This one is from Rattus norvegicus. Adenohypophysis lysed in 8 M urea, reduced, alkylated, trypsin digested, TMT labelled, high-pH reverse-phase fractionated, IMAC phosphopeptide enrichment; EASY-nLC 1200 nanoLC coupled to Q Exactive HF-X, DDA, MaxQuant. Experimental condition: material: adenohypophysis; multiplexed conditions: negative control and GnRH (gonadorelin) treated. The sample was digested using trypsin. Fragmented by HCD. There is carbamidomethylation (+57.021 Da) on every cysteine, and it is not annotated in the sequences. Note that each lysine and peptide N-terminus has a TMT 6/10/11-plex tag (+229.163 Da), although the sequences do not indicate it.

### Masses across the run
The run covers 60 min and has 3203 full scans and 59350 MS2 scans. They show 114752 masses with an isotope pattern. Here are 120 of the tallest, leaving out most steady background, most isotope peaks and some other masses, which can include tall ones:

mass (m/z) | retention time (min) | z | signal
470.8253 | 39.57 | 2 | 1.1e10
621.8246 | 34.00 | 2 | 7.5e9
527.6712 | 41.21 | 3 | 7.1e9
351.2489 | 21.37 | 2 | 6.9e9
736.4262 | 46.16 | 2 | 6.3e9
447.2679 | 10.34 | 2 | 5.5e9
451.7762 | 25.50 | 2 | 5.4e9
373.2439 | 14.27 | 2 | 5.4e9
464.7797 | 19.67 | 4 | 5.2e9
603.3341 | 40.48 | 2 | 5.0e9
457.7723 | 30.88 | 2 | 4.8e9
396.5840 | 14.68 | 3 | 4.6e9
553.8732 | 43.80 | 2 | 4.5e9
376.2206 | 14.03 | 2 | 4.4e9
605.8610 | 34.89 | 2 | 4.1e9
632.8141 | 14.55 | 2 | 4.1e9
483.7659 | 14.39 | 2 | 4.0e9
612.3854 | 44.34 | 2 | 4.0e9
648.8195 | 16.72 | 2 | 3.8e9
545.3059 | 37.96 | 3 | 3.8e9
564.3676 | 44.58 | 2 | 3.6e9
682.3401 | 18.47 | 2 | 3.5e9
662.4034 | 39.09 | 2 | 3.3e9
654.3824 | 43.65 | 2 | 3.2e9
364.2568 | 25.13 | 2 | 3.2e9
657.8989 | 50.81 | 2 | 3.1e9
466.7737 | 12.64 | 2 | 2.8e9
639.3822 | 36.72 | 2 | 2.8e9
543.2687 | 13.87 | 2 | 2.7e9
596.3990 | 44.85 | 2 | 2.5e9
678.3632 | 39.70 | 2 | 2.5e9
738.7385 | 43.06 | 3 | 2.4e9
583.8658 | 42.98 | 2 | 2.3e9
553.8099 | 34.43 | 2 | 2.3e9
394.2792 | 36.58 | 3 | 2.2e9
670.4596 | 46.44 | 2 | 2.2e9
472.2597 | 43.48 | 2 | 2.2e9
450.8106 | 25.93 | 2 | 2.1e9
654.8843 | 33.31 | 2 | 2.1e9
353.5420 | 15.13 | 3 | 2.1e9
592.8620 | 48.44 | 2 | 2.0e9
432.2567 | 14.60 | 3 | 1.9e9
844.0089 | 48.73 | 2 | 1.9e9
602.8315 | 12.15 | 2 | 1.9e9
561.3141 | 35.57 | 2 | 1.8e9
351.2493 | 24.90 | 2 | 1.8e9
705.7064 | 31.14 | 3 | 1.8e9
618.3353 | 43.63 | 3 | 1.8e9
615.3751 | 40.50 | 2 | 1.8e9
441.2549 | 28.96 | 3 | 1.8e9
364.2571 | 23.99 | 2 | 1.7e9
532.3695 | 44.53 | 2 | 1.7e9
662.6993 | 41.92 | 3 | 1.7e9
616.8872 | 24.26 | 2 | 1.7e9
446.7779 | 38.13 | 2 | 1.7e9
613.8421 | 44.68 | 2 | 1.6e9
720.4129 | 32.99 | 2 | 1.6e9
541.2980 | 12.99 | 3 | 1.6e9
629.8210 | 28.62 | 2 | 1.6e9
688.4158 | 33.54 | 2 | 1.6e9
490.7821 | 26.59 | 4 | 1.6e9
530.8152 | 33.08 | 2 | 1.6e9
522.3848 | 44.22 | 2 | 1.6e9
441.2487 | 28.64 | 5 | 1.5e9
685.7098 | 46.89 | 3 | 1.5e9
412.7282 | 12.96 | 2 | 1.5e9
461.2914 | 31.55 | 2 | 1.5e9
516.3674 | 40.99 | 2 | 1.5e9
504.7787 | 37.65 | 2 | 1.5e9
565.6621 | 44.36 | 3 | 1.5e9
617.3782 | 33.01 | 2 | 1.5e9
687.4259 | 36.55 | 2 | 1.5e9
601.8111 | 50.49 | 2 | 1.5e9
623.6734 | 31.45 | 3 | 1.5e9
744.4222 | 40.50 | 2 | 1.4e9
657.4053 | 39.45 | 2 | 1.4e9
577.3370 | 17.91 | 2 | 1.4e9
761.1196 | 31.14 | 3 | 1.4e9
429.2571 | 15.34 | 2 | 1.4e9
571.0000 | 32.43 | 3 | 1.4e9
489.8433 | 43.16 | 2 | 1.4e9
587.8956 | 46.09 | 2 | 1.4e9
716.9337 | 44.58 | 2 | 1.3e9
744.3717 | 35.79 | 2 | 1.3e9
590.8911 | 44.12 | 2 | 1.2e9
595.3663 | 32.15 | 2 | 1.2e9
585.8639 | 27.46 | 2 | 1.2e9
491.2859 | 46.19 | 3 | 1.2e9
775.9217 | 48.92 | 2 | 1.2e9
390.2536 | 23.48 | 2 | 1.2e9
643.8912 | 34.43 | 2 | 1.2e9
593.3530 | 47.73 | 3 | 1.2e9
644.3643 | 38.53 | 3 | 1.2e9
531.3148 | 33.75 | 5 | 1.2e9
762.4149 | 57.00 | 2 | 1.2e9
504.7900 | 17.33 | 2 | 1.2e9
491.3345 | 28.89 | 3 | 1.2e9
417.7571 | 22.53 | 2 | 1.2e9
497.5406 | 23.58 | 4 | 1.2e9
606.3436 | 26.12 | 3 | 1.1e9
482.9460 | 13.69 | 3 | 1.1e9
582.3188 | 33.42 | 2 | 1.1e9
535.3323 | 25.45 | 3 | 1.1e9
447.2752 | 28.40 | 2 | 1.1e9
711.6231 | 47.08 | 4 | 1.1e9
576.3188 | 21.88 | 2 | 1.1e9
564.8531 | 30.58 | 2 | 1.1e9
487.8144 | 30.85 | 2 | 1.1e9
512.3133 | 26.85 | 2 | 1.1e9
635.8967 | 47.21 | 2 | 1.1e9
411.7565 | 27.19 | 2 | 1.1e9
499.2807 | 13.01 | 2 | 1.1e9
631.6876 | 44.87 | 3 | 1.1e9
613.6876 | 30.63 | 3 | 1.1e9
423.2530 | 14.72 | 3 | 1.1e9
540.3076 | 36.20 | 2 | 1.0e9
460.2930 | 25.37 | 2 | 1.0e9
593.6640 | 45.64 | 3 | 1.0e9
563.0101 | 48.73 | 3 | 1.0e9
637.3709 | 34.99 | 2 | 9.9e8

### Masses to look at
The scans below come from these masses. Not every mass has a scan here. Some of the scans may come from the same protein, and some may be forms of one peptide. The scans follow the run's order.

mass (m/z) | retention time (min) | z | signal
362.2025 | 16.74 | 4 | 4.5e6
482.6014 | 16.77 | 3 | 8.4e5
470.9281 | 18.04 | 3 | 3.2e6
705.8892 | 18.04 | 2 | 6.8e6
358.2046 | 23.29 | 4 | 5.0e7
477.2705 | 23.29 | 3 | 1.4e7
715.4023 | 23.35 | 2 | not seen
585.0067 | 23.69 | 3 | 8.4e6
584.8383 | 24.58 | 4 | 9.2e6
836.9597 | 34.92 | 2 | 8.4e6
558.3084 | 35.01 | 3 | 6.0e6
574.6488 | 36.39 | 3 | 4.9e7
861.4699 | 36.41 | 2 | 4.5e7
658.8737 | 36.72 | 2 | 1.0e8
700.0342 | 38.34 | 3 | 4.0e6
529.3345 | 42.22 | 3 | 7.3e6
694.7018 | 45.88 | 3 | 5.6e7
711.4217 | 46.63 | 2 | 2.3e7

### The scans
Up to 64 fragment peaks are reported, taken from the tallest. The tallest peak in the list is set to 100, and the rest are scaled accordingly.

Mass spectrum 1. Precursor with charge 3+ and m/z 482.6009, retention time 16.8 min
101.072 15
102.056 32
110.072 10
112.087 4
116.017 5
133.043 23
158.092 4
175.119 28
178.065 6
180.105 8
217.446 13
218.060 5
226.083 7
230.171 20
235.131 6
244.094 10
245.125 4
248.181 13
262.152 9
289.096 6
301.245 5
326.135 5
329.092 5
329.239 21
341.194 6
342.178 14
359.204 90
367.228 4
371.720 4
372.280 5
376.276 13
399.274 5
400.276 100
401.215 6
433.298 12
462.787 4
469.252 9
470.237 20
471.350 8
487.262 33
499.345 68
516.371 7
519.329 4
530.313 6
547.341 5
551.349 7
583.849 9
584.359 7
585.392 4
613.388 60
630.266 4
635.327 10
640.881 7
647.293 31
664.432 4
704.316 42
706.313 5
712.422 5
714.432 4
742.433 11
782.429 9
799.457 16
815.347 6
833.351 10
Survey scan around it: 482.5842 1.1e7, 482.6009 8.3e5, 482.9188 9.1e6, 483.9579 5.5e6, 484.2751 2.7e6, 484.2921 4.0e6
Hits:
1) HLALM[Oxidation]PHPER 90%
Peak assignments: 175.119 y1; 401.215 y3; 635.327 y5; 367.228 b1; 551.349 b3; 664.432 b4; 158.092 y1-17; 102.056 imm. E; 110.072 imm. H; 112.087 imm. R-17; 230.171 whole tag
Probably co-isolated: VAVNEGCQPSR, charge 3, m/z 482.58; its peaks: 262.152 y2; 359.204 y3; 400.276 b2; 487.262 y4; 499.345 b3; 613.388 b4; 647.293 y5; 704.316 y6; 742.433 b5; 833.351 y7

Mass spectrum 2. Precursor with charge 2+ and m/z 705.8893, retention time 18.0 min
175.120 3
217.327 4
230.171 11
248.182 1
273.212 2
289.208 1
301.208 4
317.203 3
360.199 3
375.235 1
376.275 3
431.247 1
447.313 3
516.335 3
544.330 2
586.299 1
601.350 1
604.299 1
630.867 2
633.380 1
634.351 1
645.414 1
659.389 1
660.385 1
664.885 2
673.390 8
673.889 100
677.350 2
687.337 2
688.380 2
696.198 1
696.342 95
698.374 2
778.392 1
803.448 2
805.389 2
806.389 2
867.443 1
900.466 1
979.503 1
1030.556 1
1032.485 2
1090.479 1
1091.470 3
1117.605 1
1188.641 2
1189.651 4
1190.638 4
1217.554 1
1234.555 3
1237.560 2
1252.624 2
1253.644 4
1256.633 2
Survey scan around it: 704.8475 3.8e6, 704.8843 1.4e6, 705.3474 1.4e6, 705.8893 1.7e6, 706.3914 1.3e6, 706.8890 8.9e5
Hits:
1) SGGIGSM[Oxidation]EAK 90%
Peak assignments: 376.275 y1; 447.313 y2; 867.443 y6; 317.203 b1; 431.247 b3; 544.330 b4; 601.350 b5; 688.380 b6; 659.389 y4-64; 803.448 y6-64; 900.466 b8-64; 289.208 a1; 516.335 a4; 660.385 a6; 673.889 precursor-64^2; 230.171 whole tag

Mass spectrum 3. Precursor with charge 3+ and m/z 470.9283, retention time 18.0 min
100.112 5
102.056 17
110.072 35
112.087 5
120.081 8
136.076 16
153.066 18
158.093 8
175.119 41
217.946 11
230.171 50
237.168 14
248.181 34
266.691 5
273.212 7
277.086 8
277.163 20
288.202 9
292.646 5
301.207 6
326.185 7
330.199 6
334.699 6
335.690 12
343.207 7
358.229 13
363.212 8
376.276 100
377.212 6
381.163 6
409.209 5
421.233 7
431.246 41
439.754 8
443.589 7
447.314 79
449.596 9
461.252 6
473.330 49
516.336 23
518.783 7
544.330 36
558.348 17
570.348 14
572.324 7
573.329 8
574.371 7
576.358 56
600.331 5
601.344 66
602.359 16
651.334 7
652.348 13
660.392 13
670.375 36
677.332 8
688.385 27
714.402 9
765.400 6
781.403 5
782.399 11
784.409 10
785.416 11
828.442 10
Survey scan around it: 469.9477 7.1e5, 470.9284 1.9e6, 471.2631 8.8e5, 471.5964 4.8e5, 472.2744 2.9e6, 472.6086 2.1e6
Same neutral mass as scan 2, in a different charge state and at about the same time. Shared peaks include that scan's b3, b4, b6, y1 and y2.
Hits:
1) SGGIGSM[Oxidation]EAK 99%
Peak assignments: 376.276 y1; 447.314 y2; 576.358 y3; 431.246 b3; 544.330 b4; 688.385 b6; 558.348 y3-18; 670.375 b6-18; 516.336 a4; 660.392 a6; 449.596 precursor-64^3; 277.086 internal M[Oxidation]E; 102.056 imm. E; 230.171 whole tag

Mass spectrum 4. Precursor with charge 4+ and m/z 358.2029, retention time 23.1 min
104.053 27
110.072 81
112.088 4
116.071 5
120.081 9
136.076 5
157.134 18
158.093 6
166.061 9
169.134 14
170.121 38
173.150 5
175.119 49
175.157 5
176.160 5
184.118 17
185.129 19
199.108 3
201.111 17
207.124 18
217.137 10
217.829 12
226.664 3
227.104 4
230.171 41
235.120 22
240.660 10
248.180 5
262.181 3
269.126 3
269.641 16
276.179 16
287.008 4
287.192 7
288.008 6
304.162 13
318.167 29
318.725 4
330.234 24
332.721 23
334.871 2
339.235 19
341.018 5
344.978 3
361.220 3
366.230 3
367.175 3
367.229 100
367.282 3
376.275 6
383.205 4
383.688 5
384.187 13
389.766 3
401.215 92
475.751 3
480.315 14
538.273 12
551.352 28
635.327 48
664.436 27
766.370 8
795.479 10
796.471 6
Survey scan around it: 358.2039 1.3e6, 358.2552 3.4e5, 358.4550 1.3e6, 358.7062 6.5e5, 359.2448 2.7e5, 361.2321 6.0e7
Against scan 1, the neutral mass is about 16.00 Da lighter. Shared peaks include that scan's b1, b3, b4, y1, y3 and y5.
Hits:
1) HLALMPHPER 90%
Peak assignments: 175.119 y1; 304.162 y2; 401.215 y3; 201.111 y3^2; 538.273 y4; 269.641 y4^2; 635.327 y5; 318.167 y5^2; 766.370 y6; 383.688 y6^2; 475.751 y8^2; 367.229 b1; 184.118 b1^2; 480.315 b2; 240.660 b2^2; 551.352 b3; 276.179 b3^2; 664.436 b4; 332.721 b4^2; 795.479 b5; 158.093 y1-17; 383.205 y3-18; 384.187 y3-17; 339.235 a1; 157.134 internal LA-28; 185.129 internal LA; 199.108 internal PE-28; 207.124 internal PH-28; 227.104 internal PE; 235.120 internal PH; 104.053 imm. M; 110.072 imm. H; 112.088 imm. R-17; 230.171 whole tag

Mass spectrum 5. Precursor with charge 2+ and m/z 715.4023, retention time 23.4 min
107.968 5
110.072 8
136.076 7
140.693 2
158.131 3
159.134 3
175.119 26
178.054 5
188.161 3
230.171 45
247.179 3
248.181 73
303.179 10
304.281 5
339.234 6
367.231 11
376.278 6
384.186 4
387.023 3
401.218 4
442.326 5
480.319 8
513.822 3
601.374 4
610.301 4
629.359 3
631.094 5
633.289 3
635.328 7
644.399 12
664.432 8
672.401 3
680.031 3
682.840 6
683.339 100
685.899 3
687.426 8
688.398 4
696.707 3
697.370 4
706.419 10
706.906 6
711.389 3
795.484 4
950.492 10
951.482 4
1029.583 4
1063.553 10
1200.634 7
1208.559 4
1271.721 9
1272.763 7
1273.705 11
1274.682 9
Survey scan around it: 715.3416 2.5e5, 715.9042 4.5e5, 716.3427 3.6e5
Same neutral mass as scan 4, in a different charge state and at about the same time. Shared peaks include that scan's b1, b2, b4, b5, y1, y3 and y5.
Hits:
1) HLALMPHPER 99%
Peak assignments: 175.119 y1; 401.218 y3; 635.328 y5; 950.492 y8; 1063.553 y9; 367.231 b1; 480.319 b2; 664.432 b4; 795.484 b5; 1029.583 b7; 384.186 y3-17; 339.234 a1; 110.072 imm. H; 230.171 whole tag

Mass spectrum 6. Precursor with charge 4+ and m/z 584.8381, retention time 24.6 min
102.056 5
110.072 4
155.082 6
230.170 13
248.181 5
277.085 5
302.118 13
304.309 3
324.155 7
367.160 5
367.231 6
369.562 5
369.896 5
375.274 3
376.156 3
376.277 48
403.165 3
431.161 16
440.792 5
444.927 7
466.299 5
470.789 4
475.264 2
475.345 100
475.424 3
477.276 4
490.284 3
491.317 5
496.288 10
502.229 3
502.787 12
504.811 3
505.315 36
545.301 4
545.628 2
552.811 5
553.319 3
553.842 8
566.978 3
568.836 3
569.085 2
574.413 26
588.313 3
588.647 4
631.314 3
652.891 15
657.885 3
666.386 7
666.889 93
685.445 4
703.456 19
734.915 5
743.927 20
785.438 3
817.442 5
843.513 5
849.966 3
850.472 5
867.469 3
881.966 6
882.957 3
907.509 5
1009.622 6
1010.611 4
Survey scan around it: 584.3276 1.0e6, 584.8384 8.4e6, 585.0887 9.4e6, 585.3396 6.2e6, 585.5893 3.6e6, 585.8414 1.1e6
Hits:
1) HVGKEPPEPGM[Oxidation]EVVK 99%
Peak assignments: 376.277 y1; 475.345 y2; 574.413 y3; 703.456 y4; 907.509 y6; 502.787 y7^2; 367.231 b1; 466.299 b2; 440.792 b4^2; 1009.622 b5; 505.315 b5^2; 553.842 b6^2; 369.562 b6^3; 666.889 b8^2; 444.927 b8^3; 477.276 b9^3; 743.927 b10^2; 496.288 b10^3; 817.442 b11^2; 545.301 b11^3; 881.966 b12^2; 588.313 b12^3; 685.445 y4-18; 843.513 y6-64; 470.789 y7-64^2; 657.885 b8-18^2; 734.915 b10-18^2; 568.836 precursor-64^4; 155.082 internal PG; 277.085 internal M[Oxidation]E; 302.118 internal PGM[Oxidation]; 324.155 internal EPP; 376.156 internal M[Oxidation]EV; 431.161 internal EPGM[Oxidation]; 102.056 imm. E; 110.072 imm. H; 230.170 whole tag; 369.896 b6^3+i; 569.085 precursor-64^4+i; 588.647 b12^3+i

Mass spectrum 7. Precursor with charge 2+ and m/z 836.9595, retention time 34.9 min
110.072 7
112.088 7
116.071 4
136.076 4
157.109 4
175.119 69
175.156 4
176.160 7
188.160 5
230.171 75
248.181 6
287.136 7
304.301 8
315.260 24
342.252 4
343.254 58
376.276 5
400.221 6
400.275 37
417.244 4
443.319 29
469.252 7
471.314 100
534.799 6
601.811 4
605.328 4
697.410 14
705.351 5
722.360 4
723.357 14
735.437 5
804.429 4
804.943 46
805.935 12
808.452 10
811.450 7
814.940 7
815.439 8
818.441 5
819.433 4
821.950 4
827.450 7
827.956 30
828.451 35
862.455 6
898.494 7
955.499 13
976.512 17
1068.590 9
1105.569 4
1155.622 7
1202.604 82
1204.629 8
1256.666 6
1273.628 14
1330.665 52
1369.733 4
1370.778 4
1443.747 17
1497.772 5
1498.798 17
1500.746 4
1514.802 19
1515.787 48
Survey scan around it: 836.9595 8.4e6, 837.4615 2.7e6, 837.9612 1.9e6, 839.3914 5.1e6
Hits:
1) LGAPENSGISTLER 99%
Peak assignments: 175.119 y1; 417.244 y3; 605.328 y5; 862.455 y8; 976.512 y9; 1105.569 y10; 1202.604 y11; 601.811 y11^2; 1273.628 y12; 1330.665 y13; 343.254 b1; 400.275 b2; 471.314 b3; 697.410 b5; 811.450 b6; 898.494 b7; 955.499 b8; 1068.590 b9; 1155.622 b10; 1256.666 b11; 1369.733 b12; 1498.798 b13; 157.109 y1-18; 287.136 y2-17; 400.221 y3-17; 315.260 a1; 443.319 a3; 827.956 precursor-18^2; 828.451 precursor-17^2; 112.088 imm. R-17; 230.171 whole tag

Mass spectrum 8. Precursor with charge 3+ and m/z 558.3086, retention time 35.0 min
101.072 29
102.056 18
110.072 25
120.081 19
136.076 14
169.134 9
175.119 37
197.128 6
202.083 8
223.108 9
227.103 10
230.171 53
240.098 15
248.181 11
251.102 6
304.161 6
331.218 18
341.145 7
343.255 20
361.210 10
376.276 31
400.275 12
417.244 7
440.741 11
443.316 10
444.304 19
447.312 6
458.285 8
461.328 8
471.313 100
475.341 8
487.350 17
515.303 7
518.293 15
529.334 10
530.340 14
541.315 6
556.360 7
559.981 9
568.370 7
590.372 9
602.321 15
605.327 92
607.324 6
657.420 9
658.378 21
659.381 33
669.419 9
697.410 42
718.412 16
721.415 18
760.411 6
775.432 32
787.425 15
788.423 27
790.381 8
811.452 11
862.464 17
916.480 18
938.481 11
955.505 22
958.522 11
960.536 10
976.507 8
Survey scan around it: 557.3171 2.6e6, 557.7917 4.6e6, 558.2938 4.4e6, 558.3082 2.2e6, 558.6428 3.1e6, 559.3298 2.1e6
Same neutral mass as scan 7, at another charge and at about the same time. The peaks in common include that scan's b5, b6, b8, y1, y3, y5, y8 and y9.
Hits:
1) LGAPENSGISTLER 99%
Peak assignments: 175.119 y1; 304.161 y2; 417.244 y3; 518.293 y4; 605.327 y5; 718.412 y6; 775.432 y7; 862.464 y8; 976.507 y9; 343.255 b1; 400.275 b2; 471.313 b3; 568.370 b4; 697.410 b5; 811.452 b6; 955.505 b8; 938.481 b8-17; 443.316 a3; 202.083 internal NS; 227.103 internal PE; 341.145 internal PEN; 102.056 imm. E; 230.171 whole tag

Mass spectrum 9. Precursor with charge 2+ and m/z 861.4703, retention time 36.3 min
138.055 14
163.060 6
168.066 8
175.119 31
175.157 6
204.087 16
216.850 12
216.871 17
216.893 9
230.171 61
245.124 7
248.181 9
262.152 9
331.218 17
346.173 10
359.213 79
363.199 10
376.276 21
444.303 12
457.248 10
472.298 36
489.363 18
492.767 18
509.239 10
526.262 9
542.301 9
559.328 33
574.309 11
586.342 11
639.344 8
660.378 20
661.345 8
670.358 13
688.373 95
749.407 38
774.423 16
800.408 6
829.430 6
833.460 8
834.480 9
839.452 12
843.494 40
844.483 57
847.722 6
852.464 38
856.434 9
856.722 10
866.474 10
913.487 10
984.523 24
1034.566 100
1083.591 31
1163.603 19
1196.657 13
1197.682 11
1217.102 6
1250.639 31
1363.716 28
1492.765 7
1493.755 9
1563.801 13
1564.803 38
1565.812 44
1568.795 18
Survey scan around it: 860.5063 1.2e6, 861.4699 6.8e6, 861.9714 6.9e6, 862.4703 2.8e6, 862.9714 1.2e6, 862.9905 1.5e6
Hits:
1) ELSEPAGAVIYTSR 99%
Peak assignments: 175.119 y1; 262.152 y2; 363.199 y3; 526.262 y4; 639.344 y5; 866.474 y8; 1034.566 y10; 1163.603 y11; 1250.639 y12; 1363.716 y13; 359.213 b1; 472.298 b2; 559.328 b3; 688.373 b4; 913.487 b7; 984.523 b8; 1083.591 b9; 245.124 y2-17; 346.173 y3-17; 509.239 y4-17; 670.358 b4-18; 331.218 a1; 444.303 a2; 660.378 a4; 852.464 precursor-18^2; 230.171 whole tag

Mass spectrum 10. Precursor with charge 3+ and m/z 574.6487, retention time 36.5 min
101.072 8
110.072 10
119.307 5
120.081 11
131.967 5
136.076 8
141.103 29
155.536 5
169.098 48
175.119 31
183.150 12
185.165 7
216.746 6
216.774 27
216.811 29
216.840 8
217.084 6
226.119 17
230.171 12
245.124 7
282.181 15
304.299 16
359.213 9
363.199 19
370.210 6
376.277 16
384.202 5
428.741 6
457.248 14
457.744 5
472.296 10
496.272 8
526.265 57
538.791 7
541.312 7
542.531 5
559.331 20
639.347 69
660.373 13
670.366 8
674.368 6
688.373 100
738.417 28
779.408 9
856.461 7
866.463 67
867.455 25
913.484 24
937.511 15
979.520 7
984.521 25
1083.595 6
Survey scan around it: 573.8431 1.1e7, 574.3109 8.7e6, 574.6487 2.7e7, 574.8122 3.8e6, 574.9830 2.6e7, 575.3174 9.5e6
The same neutral mass as scan 9, at another charge and at about the same time. Shared peaks include scan 9's b4, b7, b8, b9, y1, y3, y4 and y5.
Hits:
1) ELSEPAGAVIYTSR 99%
Peak assignments: 175.119 y1; 363.199 y3; 526.265 y4; 639.347 y5; 738.417 y6; 937.511 y9; 359.213 b1; 472.296 b2; 559.331 b3; 688.373 b4; 856.461 b6; 913.484 b7; 984.521 b8; 1083.595 b9; 245.124 y2-17; 541.312 b3-18; 670.366 b4-18; 660.373 a4; 141.103 internal PA-28; 169.098 internal PA; 217.084 internal SE; 226.119 internal PAG; 136.076 imm. Y; 230.171 whole tag

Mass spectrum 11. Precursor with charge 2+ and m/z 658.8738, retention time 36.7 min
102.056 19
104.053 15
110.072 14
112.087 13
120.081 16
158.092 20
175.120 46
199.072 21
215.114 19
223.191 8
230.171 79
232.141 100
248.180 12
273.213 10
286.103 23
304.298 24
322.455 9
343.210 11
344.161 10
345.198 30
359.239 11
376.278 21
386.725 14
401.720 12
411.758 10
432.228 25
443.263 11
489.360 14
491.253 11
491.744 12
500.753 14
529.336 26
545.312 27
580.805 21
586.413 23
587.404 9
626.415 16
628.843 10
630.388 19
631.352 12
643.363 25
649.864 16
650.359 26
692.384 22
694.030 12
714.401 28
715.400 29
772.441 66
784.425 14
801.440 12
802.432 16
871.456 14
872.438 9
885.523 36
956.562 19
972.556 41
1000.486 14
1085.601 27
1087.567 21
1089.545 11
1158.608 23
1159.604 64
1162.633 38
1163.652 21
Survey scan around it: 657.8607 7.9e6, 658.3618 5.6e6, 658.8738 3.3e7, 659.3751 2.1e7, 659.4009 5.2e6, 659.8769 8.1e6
Hits:
1) DSINILAEGR 99%
Peak assignments: 175.120 y1; 232.141 y2; 386.725 y7^2; 443.263 y8^2; 972.556 y9; 345.198 b1; 432.228 b2; 545.312 b3; 772.441 b5; 885.523 b6; 956.562 b7; 1085.601 b8; 158.092 y1-17; 215.114 y2-17; 344.161 y3-17; 649.864 precursor-18^2; 650.359 precursor-17^2; 102.056 imm. E; 112.087 imm. R-17; 230.171 whole tag

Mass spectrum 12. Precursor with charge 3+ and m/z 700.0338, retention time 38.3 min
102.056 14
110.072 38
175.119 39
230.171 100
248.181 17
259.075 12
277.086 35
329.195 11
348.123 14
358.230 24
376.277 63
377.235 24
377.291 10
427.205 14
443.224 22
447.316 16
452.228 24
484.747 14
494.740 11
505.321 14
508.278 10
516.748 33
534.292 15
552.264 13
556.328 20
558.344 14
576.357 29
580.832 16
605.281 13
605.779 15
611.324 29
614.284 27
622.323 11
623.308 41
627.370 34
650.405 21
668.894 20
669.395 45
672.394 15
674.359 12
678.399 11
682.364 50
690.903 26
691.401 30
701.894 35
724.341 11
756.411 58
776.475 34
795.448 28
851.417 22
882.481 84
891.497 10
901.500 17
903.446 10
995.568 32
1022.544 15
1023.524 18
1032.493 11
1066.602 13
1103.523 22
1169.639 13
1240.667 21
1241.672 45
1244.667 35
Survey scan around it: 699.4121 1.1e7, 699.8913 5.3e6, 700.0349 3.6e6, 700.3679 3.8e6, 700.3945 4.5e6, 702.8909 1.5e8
Hits:
1) QPTAEM[Oxidation]EAISLAALHDR 99%
Peak assignments: 175.119 y1; 427.205 y3; 611.324 y5; 682.364 y6; 795.448 y7; 882.481 y8; 995.568 y9; 1066.602 y10; 358.230 b1; 556.328 b3; 627.370 b4; 756.411 b5; 903.446 b6; 1032.493 b7; 1103.523 b8; 348.123 internal AEM[Oxidation]; 102.056 imm. E; 110.072 imm. H; 230.171 whole tag
Probably co-isolated: FMDTVAEK, charge 2, m/z 699.89; its peaks: 376.277 y1; 505.321 y2; 508.278 b2; 576.357 y3; 623.308 b3; 776.475 y5; 891.497 y6; 1022.544 y7

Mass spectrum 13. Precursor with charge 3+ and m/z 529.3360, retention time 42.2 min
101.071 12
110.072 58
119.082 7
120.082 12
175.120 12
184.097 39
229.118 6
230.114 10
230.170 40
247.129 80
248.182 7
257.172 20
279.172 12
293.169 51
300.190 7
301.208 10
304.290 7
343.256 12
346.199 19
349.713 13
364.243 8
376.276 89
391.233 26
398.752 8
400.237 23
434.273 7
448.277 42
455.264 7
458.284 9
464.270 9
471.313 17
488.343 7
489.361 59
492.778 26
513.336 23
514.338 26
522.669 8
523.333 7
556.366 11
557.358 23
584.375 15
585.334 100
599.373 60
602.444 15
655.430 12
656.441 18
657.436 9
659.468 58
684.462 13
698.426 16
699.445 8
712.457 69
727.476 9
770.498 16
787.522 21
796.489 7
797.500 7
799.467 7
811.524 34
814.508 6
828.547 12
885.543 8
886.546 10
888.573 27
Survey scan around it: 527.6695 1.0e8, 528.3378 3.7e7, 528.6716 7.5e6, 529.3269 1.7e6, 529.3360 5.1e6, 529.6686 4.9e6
Hits:
1) AFHITQGLLK 99%
Peak assignments: 376.276 y1; 489.361 y2; 602.444 y3; 659.468 y4; 787.522 y5; 888.573 y6; 301.208 b1; 448.277 b2; 585.334 b3; 293.169 b3^2; 698.426 b4; 349.713 b4^2; 799.467 b5; 400.237 b5^2; 464.270 b6^2; 492.778 b7^2; 770.498 y5-17; 391.233 b5-18^2; 455.264 b6-18^2; 523.333 precursor-18^3; 230.114 internal TQ; 101.071 imm. Q; 110.072 imm. H; 120.082 imm. F; 230.170 whole tag

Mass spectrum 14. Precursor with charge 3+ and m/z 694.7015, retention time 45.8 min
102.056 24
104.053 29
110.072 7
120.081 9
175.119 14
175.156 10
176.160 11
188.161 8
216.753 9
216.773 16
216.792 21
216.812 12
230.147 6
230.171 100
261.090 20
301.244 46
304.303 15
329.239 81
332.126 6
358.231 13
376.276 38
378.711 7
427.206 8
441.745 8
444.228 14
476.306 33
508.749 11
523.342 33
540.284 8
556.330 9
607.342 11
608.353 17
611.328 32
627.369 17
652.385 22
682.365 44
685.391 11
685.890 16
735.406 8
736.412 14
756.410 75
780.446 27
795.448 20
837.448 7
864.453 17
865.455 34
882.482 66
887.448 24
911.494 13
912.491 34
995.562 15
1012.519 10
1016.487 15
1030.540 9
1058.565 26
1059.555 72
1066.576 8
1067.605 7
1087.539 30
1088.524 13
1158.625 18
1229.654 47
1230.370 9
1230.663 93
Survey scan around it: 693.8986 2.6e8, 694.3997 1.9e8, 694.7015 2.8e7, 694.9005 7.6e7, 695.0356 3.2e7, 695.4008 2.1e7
Relative to scan 12, the neutral mass is about 16.00 Da lighter. Recurring here: that scan's b5, y1, y3, y5, y6, y7, y8 and y9. Moved by the same mass: scan 12's b6 to 887.448, b7 to 1016.487, b8 to 1087.539.
Hits:
1) QPTAEMEAISLAALHDR 99%
Peak assignments: 175.119 y1; 427.206 y3; 540.284 y4; 611.328 y5; 682.365 y6; 795.448 y7; 882.482 y8; 441.745 y8^2; 995.562 y9; 358.231 b1; 556.330 b3; 627.369 b4; 756.410 b5; 887.448 b6; 1016.487 b7; 1087.539 b8; 865.455 y8-17; 332.126 internal AEM; 102.056 imm. E; 104.053 imm. M; 110.072 imm. H; 230.171 whole tag
Probably co-isolated: VFMQEFK, charge 2, m/z 693.90; its peaks: 376.276 y1; 476.306 b2; 523.342 y2; 652.385 y3; 735.406 b4; 780.446 y4; 864.453 b5

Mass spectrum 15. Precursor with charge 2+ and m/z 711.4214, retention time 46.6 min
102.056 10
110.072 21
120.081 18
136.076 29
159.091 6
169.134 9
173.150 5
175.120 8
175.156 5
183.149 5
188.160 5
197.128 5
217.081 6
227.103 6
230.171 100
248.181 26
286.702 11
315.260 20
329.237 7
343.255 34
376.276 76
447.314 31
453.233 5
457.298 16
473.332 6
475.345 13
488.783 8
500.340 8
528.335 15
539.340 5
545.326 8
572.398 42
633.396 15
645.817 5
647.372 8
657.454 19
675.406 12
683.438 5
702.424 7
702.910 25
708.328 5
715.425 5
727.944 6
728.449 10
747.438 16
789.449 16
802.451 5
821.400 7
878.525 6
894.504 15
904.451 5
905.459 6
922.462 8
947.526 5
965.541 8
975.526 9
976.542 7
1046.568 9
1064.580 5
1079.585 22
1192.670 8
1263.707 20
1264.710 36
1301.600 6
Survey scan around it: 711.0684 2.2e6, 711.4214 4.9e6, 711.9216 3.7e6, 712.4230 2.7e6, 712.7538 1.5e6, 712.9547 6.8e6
Hits:
1) INAFNWAK 99%
Peak assignments: 376.276 y1; 447.314 y2; 633.396 y3; 747.438 y4; 894.504 y5; 965.541 y6; 1079.585 y7; 343.255 b1; 457.298 b2; 528.335 b3; 675.406 b4; 789.449 b5; 975.526 b6; 1046.568 b7; 315.260 a1; 500.340 a3; 947.526 a6; 702.910 precursor-17^2; 120.081 imm. F; 159.091 imm. W; 230.171 whole tag

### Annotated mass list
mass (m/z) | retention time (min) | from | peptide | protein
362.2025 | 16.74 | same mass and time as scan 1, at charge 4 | HLALM[Oxidation]PHPER | Pfas
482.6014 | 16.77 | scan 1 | HLALM[Oxidation]PHPER | Pfas
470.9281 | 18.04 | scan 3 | SGGIGSM[Oxidation]EAK | Pfas
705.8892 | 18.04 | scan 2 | SGGIGSM[Oxidation]EAK | Pfas
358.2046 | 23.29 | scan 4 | HLALMPHPER | Pfas
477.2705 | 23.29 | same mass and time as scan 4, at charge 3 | HLALMPHPER | Pfas
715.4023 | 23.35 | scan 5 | HLALMPHPER | Pfas
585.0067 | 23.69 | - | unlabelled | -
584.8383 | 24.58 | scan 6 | HVGKEPPEPGM[Oxidation]EVVK | Pfas
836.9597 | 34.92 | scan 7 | LGAPENSGISTLER | Farp1
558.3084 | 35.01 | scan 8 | LGAPENSGISTLER | Farp1
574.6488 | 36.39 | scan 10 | ELSEPAGAVIYTSR | Pfas
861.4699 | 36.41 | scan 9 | ELSEPAGAVIYTSR | Pfas
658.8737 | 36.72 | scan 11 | DSINILAEGR | Pfas
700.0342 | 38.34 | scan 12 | QPTAEM[Oxidation]EAISLAALHDR | Pfas
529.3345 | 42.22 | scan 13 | AFHITQGLLK | Pfas
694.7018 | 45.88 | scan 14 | QPTAEMEAISLAALHDR | Pfas
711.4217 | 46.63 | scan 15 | INAFNWAK | Farp1

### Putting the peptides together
- Scans 1, 2, 3, 4, 5, 6, 9, 10, 11, 12, 13 and 14: 7 peptides of Phosphoribosylformylglycinamidine synthase (Pfas, D4AB17). These scans cover residues 132-148, 172-181, 427-451, 528-541, 890-899 and 1290-1299 of its 1337 residues.
- Scans 7, 8 and 15: 2 peptides of FERM, ARHGEF and pleckstrin domain-containing protein 1 (Farp1, F1LYQ8). These scans cover residues 14-27 and 258-265 of its 1049 residues.